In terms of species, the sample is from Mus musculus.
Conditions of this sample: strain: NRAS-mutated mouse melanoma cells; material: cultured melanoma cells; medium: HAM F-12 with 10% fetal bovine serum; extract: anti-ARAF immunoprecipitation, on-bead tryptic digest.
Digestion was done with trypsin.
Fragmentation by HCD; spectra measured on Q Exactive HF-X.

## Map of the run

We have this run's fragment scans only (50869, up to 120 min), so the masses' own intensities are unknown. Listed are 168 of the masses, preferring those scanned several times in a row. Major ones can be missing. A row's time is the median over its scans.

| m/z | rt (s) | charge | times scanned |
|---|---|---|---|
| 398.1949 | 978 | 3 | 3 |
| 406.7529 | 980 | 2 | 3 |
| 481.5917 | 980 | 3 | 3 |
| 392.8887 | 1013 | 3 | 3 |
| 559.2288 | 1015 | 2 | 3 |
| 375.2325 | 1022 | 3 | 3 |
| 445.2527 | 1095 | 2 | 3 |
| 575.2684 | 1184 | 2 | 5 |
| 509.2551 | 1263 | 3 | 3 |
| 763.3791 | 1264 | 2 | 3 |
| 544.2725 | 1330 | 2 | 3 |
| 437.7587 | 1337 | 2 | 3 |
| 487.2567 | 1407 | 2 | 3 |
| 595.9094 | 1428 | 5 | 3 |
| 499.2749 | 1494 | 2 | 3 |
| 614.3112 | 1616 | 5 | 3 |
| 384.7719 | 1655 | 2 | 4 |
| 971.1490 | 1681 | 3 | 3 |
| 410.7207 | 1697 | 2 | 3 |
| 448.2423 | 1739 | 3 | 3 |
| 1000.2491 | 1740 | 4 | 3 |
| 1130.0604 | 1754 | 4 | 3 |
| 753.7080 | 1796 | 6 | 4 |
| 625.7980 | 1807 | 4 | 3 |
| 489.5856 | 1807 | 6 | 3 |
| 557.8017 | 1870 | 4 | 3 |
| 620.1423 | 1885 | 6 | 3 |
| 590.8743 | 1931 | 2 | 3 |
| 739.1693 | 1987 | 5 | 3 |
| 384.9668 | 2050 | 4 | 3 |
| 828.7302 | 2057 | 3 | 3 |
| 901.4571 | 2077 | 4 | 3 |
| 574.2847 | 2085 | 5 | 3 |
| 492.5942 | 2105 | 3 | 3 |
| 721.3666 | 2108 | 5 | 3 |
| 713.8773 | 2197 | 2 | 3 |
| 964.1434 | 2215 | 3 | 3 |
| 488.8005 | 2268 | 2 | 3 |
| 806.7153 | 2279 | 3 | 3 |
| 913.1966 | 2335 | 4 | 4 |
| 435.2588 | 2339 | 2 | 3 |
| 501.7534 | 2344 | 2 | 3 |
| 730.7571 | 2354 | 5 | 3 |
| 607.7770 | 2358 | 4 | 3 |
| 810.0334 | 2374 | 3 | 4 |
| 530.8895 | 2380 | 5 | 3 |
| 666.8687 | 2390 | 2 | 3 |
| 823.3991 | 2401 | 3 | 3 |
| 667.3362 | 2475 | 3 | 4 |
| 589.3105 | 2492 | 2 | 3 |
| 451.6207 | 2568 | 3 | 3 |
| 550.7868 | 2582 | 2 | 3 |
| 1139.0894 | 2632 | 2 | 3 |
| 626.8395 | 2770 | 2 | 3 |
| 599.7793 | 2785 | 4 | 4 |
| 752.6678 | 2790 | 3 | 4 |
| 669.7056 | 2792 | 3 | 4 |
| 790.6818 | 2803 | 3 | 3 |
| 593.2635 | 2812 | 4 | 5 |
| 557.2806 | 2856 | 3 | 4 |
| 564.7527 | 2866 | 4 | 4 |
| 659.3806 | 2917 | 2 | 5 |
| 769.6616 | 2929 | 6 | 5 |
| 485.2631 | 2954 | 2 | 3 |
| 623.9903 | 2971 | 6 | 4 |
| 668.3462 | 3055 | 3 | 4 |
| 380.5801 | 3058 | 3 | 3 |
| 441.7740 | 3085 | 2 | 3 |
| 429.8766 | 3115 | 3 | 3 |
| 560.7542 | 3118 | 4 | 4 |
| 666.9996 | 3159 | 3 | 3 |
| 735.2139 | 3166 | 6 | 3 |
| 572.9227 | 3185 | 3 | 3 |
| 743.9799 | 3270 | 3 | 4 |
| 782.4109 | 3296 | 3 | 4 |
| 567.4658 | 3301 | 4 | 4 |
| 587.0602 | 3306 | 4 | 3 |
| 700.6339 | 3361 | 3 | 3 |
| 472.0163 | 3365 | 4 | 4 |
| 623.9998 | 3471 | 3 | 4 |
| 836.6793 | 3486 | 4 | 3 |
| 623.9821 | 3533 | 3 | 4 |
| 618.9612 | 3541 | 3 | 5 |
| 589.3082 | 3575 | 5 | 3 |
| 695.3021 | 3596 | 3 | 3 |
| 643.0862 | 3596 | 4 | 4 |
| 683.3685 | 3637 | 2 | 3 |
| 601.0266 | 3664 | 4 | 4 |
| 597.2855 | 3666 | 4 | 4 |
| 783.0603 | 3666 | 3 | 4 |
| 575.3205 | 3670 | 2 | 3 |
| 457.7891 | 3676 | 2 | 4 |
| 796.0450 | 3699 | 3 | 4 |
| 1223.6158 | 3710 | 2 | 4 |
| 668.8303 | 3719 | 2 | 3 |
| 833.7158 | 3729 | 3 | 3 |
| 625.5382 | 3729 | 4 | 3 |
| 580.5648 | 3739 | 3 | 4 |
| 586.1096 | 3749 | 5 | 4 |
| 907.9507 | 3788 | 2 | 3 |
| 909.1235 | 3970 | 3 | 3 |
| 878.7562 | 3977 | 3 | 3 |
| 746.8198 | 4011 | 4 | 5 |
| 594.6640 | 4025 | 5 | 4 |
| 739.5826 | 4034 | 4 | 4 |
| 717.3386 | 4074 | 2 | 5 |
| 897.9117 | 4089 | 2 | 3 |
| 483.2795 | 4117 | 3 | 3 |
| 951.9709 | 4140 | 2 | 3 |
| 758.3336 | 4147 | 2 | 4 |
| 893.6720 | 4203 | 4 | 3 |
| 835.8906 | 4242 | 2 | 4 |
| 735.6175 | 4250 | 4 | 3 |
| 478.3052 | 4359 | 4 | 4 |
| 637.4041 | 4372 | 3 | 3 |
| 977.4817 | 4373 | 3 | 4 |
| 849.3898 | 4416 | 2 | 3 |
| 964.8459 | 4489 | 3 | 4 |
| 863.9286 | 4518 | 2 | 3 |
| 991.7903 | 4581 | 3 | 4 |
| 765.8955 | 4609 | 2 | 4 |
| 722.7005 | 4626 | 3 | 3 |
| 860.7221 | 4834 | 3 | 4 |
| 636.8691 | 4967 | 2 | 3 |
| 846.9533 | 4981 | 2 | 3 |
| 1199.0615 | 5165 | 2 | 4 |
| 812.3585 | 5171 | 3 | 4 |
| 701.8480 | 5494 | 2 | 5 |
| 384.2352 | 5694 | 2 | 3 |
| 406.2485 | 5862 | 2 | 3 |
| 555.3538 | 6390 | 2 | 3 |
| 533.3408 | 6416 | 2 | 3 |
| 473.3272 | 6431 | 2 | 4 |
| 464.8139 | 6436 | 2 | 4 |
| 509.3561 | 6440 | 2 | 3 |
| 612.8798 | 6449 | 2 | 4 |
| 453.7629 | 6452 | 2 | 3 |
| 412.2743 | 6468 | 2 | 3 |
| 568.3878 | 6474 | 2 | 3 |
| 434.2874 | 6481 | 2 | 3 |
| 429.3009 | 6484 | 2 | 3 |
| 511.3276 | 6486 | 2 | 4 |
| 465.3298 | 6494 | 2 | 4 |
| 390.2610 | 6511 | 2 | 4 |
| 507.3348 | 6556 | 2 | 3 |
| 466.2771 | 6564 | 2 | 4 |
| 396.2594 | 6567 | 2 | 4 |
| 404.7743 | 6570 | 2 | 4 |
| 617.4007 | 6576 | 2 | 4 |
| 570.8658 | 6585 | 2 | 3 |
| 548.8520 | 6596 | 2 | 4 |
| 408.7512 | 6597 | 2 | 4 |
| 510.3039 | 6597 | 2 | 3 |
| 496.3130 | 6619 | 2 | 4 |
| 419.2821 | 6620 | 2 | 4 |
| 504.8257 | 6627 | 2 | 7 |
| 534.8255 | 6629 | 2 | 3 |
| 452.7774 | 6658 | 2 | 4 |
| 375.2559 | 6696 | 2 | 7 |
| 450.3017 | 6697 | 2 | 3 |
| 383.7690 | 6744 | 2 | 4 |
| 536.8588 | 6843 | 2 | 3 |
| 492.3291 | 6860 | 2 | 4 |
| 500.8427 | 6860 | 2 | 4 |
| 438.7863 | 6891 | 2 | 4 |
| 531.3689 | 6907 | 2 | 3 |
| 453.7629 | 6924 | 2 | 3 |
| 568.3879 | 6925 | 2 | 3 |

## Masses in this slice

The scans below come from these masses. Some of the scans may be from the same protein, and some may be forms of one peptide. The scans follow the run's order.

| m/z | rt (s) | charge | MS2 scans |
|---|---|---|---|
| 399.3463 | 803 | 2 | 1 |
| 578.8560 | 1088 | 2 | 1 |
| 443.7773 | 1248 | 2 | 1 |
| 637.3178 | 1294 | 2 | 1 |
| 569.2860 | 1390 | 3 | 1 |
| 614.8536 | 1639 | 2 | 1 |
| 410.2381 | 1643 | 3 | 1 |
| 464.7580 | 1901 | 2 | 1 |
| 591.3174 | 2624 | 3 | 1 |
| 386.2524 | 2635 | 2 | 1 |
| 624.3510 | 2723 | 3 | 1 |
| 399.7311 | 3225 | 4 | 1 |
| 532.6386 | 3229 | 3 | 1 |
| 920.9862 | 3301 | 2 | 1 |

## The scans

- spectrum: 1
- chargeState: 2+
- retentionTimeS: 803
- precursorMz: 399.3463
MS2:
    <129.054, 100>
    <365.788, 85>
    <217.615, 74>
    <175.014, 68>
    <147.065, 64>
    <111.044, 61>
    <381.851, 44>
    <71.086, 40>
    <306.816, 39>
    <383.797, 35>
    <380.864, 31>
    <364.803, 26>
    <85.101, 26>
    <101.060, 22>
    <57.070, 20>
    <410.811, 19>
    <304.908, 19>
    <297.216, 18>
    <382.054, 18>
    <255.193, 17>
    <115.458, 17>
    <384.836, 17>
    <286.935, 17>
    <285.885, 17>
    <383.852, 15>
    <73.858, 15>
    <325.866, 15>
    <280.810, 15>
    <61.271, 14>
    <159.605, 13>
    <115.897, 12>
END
Fragment matches: no ion series assigned
Top hit: unidentified

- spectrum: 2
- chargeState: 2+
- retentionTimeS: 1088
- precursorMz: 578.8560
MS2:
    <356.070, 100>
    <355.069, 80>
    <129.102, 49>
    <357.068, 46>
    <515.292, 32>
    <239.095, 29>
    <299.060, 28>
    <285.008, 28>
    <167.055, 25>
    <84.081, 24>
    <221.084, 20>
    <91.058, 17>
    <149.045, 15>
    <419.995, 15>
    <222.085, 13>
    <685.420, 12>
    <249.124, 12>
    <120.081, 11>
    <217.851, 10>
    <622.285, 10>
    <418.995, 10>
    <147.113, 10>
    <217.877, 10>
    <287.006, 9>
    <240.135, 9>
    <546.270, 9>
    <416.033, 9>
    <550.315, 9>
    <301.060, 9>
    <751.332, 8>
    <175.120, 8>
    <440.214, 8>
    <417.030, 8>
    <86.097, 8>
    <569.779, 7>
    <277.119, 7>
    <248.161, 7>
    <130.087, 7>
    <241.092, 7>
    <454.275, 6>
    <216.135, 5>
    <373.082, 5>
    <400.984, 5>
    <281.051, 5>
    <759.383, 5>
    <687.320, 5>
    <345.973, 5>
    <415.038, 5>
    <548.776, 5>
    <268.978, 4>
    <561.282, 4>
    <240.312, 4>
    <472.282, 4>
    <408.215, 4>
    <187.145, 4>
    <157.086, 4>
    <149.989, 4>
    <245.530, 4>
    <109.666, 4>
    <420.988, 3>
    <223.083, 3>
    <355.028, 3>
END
Fragment matches:
ion	m/z
y1 +K	147.113
y2 +T	248.161
y6	685.420
b2 +KS	216.135
b4 +KQ	472.282
y1-H2O	129.102
y1-NH3	130.087
b4-H2O	454.275
imm K-NH3	84.081
imm L/I	86.097
Top hit: KSKQPLQVTK
Conf.: 0.90

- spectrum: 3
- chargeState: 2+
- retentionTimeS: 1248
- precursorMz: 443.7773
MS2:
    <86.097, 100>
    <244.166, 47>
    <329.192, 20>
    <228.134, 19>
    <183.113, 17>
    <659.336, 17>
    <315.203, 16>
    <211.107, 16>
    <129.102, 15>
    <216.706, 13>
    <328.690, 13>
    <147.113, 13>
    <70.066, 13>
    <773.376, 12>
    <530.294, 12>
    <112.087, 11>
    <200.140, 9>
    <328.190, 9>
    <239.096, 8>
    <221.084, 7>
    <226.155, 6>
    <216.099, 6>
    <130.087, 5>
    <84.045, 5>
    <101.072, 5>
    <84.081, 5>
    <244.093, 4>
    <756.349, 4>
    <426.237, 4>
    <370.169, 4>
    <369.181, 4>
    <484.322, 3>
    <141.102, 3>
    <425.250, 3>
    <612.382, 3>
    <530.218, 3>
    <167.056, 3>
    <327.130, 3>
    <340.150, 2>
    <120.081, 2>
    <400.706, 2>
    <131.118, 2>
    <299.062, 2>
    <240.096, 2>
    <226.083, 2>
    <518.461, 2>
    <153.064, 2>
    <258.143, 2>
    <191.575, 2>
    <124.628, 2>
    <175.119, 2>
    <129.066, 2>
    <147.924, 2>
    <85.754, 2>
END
Fragment matches: no ion series assigned
Top hit: unassigned

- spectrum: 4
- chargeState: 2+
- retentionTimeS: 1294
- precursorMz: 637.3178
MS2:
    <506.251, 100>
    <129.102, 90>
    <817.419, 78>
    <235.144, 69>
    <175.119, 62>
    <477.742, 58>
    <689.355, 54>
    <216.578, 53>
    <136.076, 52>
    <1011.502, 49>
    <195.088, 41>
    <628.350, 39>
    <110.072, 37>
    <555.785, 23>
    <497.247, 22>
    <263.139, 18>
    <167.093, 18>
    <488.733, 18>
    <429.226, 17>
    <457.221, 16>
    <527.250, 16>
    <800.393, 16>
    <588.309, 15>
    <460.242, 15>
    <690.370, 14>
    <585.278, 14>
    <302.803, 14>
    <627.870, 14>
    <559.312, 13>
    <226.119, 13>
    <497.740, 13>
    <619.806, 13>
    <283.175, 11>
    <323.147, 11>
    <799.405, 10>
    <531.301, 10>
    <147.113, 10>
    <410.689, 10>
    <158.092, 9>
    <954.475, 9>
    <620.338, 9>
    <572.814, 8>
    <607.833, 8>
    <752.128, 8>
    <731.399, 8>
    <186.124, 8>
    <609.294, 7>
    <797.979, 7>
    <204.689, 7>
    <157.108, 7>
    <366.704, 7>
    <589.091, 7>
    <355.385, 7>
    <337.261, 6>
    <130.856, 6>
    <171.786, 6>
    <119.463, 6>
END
Fragment matches:
ion	m/z
y1 +R	175.119
y5	588.309
y6 +T	689.355
y7 +Q	817.419
y8 +H	954.475
y8²⁺	477.742
y9 +G	1011.502
y9²⁺	506.251
y10²⁺ +V	555.785
b2 +YV	263.139
b4 +GH	457.221
b5 +Q	585.278
y1-H2O	157.108
y1-NH3	158.092
y7-H2O	799.405
y7-NH3	800.393
y9-H2O²⁺	497.247
y9-NH3²⁺	497.740
a2	235.144
a4	429.226
GH-CO internal	167.093
GH internal	195.088
GHQ internal	323.147
imm H	110.072
imm Y	136.076
Top hit: YVGHQTQGLDR
Conf.: 0.99

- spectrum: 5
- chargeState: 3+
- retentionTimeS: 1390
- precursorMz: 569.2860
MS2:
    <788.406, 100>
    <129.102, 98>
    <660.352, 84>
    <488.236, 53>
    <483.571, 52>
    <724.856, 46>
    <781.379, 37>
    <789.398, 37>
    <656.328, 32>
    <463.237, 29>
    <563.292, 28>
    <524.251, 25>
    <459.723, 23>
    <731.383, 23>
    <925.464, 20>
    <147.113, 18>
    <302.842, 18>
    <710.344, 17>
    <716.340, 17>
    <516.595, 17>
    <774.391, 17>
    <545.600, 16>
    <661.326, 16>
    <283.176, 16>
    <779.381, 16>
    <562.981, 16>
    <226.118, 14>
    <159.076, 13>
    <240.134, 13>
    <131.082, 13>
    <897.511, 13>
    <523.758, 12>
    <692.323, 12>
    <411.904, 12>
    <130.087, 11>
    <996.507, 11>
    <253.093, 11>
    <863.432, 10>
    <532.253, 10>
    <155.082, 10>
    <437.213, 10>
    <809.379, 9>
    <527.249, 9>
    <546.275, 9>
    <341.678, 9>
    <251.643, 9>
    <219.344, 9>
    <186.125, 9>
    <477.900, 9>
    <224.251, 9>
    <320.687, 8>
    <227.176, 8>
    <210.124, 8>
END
Fragment matches:
ion	m/z
y1 +K	147.113
y4 +MRE	563.292
y5 +P	660.352
y6 +A	731.383
y7 +G	788.406
y8 +H	925.464
y8²⁺	463.237
y9 +A	996.507
y12²⁺ +DSL	656.328
y13²⁺ +H	724.856
y13³⁺	483.571
y14²⁺ +V	774.391
y14³⁺	516.595
b2 +AS	159.076
b7	710.344
b8 +A	781.379
b9²⁺ +H	459.723
b10²⁺ +G	488.236
b11²⁺ +A	523.758
y1-H2O	129.102
y1-NH3	130.087
y4-NH3	546.275
y13-NH3²⁺	716.340
b3-H2O	240.134
a2	131.082
GAP internal	226.118
HD internal	253.093
Top hit: ASVHDSLAHGAPMREK
Conf.: 0.99

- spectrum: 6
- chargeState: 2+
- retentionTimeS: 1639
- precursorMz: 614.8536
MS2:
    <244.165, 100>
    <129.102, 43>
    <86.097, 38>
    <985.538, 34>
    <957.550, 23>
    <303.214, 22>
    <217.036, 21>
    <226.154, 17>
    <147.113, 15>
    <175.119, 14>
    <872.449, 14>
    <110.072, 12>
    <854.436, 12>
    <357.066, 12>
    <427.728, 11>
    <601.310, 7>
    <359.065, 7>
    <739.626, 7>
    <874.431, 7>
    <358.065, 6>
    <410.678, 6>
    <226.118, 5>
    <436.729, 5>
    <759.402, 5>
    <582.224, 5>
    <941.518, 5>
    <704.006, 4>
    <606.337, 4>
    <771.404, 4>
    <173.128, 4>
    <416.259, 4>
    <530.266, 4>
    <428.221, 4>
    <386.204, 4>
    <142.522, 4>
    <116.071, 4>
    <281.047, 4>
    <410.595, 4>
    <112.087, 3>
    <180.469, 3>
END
Fragment matches:
ion	m/z
y1 +K	147.113
y2 +P	244.165
b5	530.266
b6 +A	601.310
b8 +LG	771.404
b8²⁺	386.204
b9 +T	872.449
b9²⁺	436.729
b10 +I	985.538
y1-H2O	129.102
y2-H2O	226.154
b9-H2O	854.436
b9-H2O²⁺	427.728
b9-NH3²⁺	428.221
a10	957.550
precursor-NH3²⁺	606.337
imm L/I	86.097
imm R-NH3	112.087
Top hit: RASSQALGTIPK
Conf.: 0.99

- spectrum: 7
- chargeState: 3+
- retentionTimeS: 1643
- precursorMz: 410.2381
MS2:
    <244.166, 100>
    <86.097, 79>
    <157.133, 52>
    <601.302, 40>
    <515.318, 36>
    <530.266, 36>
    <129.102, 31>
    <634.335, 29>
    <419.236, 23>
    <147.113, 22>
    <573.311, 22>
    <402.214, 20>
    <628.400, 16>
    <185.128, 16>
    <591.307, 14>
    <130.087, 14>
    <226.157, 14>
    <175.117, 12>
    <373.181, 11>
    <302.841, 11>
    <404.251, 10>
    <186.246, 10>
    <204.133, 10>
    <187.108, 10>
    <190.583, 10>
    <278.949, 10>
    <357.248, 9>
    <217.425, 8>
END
The same neutral mass as scan 6, in a different charge state and at about the same time. Recurring here: that scan's b5, b6, y1 and y2.
Fragment matches:
ion	m/z
y1 +K	147.113
y2 +P	244.166
y3 +I	357.248
y5 +GT	515.318
y6 +L	628.400
b4	402.214
b5 +Q	530.266
b6 +A	601.302
y1-H2O	129.102
y1-NH3	130.087
y2-H2O	226.157
a6	573.311
AL-CO internal	157.133
AL internal	185.128
imm L/I	86.097
Top hit: RASSQALGTIPK
Conf.: 0.99

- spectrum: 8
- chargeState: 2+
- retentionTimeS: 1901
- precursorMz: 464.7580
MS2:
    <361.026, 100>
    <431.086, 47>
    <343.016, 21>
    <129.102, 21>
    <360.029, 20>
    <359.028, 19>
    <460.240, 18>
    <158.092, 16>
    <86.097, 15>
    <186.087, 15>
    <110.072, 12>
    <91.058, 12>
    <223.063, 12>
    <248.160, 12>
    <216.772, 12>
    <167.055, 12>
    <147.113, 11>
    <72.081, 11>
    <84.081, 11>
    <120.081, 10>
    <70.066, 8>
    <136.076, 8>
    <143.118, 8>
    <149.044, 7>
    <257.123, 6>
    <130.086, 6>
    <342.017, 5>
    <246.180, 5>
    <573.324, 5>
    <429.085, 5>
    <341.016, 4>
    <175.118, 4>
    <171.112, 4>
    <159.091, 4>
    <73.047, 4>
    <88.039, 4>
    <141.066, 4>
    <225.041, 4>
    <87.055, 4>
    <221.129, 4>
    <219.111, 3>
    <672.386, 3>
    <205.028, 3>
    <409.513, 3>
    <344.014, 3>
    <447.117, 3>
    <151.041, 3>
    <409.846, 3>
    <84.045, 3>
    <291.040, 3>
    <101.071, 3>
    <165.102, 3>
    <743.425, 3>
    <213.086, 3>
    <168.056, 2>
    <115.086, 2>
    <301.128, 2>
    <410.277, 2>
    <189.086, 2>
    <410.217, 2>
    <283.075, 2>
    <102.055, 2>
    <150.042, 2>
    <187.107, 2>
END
Fragment matches:
ion	m/z
y1 +K	147.113
y2 +T	248.160
y4 +PD	460.240
y5 +L	573.324
y6 +V	672.386
y7 +A	743.425
b2 +NA	186.087
b3 +A	257.123
y1-H2O	129.102
y1-NH3	130.086
a1	87.055
a2	158.092
imm P	70.066
imm V	72.081
imm K-NH3	84.081
imm L/I	86.097
imm D	88.039
Top hit: NAAVLPDTK
Conf.: 0.99

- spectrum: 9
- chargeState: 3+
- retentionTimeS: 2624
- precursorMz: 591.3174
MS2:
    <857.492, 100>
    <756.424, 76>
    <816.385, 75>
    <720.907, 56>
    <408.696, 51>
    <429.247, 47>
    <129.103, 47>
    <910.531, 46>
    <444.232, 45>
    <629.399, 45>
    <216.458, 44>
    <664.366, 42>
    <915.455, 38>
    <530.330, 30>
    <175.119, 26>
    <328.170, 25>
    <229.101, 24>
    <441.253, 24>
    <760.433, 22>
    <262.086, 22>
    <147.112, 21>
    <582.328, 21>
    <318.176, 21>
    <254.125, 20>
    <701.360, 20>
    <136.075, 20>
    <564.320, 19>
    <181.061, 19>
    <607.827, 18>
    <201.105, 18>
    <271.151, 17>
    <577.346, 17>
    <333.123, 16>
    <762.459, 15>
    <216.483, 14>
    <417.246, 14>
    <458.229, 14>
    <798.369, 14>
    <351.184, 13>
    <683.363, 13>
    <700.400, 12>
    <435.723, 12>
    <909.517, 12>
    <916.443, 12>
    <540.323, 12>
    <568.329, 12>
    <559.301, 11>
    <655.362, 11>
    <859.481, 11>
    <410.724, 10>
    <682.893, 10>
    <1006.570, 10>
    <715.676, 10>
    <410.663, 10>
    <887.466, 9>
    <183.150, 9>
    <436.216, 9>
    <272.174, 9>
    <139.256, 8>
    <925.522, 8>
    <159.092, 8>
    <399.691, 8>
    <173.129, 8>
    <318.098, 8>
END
Fragment matches:
ion	m/z
y1 +K	147.112
y3 +GN	318.176
y4 +V	417.246
y5 +L	530.330
y6 +V	629.399
y7 +M	760.433
y8 +P	857.492
y8²⁺	429.247
b6	701.360
b6²⁺	351.184
b7 +D	816.385
b7²⁺	408.696
b8 +V	915.455
b8²⁺	458.229
y1-H2O	129.103
b7-H2O	798.369
b7-H2O²⁺	399.691
VPM internal	328.170
PMVL internal	441.253
PMVLV internal	540.323
Top hit: RVKDSDDVPMVLVGNK
Conf.: 0.99

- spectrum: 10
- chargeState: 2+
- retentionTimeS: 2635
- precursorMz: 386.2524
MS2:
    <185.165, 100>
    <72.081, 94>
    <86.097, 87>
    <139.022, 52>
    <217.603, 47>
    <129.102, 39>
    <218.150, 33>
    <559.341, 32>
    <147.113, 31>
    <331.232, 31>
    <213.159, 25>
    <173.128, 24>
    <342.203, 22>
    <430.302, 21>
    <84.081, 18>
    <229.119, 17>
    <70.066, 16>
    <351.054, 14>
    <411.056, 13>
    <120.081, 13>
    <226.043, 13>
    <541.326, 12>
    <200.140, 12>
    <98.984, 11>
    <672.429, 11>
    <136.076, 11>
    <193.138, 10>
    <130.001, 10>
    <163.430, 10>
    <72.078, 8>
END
Fragment matches:
ion	m/z
y1 +K	147.113
y2 +A	218.150
y3 +L	331.232
y4 +V	430.302
y5 +E	559.341
y6 +L	672.429
b2 +VL	213.159
b3 +E	342.203
y1-H2O	129.102
y2-H2O	200.140
a2	185.165
EV internal	229.119
imm V	72.081
imm K-NH3	84.081
imm L/I	86.097
Top hit: VLEVLAK
Conf.: 0.95

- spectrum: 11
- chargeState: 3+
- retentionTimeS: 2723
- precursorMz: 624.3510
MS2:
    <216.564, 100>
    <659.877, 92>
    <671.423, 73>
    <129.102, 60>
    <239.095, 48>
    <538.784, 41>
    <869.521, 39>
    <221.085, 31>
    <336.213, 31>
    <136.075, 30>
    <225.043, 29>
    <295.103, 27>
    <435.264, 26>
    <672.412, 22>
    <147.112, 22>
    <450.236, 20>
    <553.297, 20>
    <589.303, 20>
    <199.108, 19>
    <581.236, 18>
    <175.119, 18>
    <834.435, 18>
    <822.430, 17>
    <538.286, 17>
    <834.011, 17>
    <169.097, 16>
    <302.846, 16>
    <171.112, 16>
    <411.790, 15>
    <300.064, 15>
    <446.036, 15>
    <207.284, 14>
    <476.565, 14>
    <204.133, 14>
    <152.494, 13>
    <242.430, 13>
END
Fragment matches:
ion	m/z
y1 +R	175.119
y6	671.423
y6²⁺	336.213
y8 +PT	869.521
y8²⁺	435.264
y13²⁺	659.877
b2 +AP	169.097
b6	553.297
b9 +PPS	834.435
PPSPA internal	450.236
Top hit: APSTPVPPSPAPTPGLTKR
Conf.: 0.90

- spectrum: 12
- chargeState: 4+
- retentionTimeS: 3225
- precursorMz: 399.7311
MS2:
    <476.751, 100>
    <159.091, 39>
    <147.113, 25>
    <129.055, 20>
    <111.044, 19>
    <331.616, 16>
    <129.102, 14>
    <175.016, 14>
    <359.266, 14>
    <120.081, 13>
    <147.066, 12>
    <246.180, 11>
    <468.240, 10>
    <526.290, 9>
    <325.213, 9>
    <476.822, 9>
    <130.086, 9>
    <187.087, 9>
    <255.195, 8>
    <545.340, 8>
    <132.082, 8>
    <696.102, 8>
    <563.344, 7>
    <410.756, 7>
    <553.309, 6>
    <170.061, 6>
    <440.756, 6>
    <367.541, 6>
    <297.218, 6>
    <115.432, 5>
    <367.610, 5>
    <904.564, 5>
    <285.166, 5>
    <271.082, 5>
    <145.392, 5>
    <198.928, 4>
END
Fragment matches:
ion	m/z
y1 +K	147.113
y2 +V	246.180
y3 +L	359.266
y4 +W	545.340
y9²⁺	563.344
b2 +RQ	285.166
b8²⁺	476.751
b9²⁺ +V	526.290
y1-H2O	129.102
y1-NH3	130.086
b8-NH3²⁺	468.240
imm W	159.091
Top hit: RQDALRPDVWLVK
Conf.: 0.99

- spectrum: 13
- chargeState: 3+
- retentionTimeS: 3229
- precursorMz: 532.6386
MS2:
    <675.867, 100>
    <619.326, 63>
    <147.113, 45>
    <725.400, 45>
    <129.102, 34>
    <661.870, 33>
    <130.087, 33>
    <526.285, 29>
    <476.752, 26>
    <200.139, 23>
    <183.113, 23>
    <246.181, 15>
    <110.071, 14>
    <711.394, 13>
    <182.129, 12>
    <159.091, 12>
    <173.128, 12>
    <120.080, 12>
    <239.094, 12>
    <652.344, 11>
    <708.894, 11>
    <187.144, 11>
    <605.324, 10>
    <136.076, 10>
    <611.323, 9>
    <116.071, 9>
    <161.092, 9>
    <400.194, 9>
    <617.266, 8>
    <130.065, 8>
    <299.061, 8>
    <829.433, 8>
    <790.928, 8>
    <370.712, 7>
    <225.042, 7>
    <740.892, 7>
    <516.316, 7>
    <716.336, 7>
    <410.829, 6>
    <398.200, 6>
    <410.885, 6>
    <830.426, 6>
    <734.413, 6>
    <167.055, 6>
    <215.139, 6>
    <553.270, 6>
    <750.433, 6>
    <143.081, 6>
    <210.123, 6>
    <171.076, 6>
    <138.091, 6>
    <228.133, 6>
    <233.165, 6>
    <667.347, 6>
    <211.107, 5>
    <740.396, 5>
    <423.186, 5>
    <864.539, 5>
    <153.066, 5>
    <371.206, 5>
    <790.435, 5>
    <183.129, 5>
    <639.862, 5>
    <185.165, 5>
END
Same neutral mass as scan 12, at another charge and at about the same time. Recurring here: that scan's b8²⁺, b9²⁺, y1 and y2.
Fragment matches:
ion	m/z
y1 +K	147.113
y2 +V	246.181
b3 +RQD	400.194
b6²⁺ +ALR	370.712
b8²⁺ +PD	476.752
b9²⁺ +V	526.285
b10²⁺ +W	619.326
b11²⁺ +L	675.867
b12²⁺ +V	725.400
y1-H2O	129.102
y1-NH3	130.087
y12-H2O²⁺	711.394
b11-NH3²⁺	667.347
imm W	159.091
Top hit: RQDALRPDVWLVK
Conf.: 0.99

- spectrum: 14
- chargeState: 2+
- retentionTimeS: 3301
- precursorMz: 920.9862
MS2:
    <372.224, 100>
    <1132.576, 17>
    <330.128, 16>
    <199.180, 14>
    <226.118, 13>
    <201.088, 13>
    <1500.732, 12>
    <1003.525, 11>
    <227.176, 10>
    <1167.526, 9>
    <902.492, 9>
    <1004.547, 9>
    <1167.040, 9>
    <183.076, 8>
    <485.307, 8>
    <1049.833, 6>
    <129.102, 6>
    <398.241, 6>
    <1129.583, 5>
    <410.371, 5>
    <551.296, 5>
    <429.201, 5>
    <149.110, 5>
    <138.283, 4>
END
Fragment matches:
ion	m/z
y3 +PQK	372.224
y4 +I	485.307
y9	902.492
y10 +T	1003.525
y11 +E	1132.576
y15	1500.732
b2 +LL	227.176
b4 +NG	398.241
y1-H2O	129.102
a2	199.180
PQ internal	226.118
Top hit: LLNGPDVETGTSTAIPQK
Conf.: 0.90

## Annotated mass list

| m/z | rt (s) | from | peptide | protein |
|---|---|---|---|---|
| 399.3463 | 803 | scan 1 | unknown | - |
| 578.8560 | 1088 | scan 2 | KSKQPLQVTK | Mcrs1 |
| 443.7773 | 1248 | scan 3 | unknown | - |
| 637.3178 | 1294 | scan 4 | YVGHQTQGLDR | Spata2 |
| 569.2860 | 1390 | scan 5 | ASVHDSLAHGAPMREK | Spata2 |
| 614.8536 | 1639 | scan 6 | RASSQALGTIPK | Mcrs1 |
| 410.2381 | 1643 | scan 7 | RASSQALGTIPK | Mcrs1 |
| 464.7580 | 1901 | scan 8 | NAAVLPDTK | Mageb1 |
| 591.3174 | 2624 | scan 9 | RVKDSDDVPMVLVGNK | Nras (or a close relative) |
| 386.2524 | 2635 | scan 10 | VLEVLAK | Mageb1 |
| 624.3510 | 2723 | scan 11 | APSTPVPPSPAPTPGLTKR | Mcrs1 |
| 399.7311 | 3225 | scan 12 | RQDALRPDVWLVK | Spata2 |
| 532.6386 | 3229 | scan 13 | RQDALRPDVWLVK | Spata2 |
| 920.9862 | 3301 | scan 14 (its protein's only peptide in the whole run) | LLNGPDVETGTSTAIPQK | Tmem165 (rests on one peptide) |

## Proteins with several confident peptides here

- Scans 2, 6, 7 and 11: 3 peptides of Microspherule protein 1 (Mcrs1, Q99L90). These scans cover residues 33-44, 100-118 and 121-130 of its 462 residues.
- Scans 4, 5, 12 and 13: 3 peptides of Spermatogenesis-associated protein 2 (Spata2, Q8K004). These scans cover residues 343-355 and 411-437 of its 515 residues.
- Scans 8 and 10: 2 peptides of MAGE family member B1 (Mageb1, Q60761). These scans cover residues 125-133 and 328-334 of its 380 residues.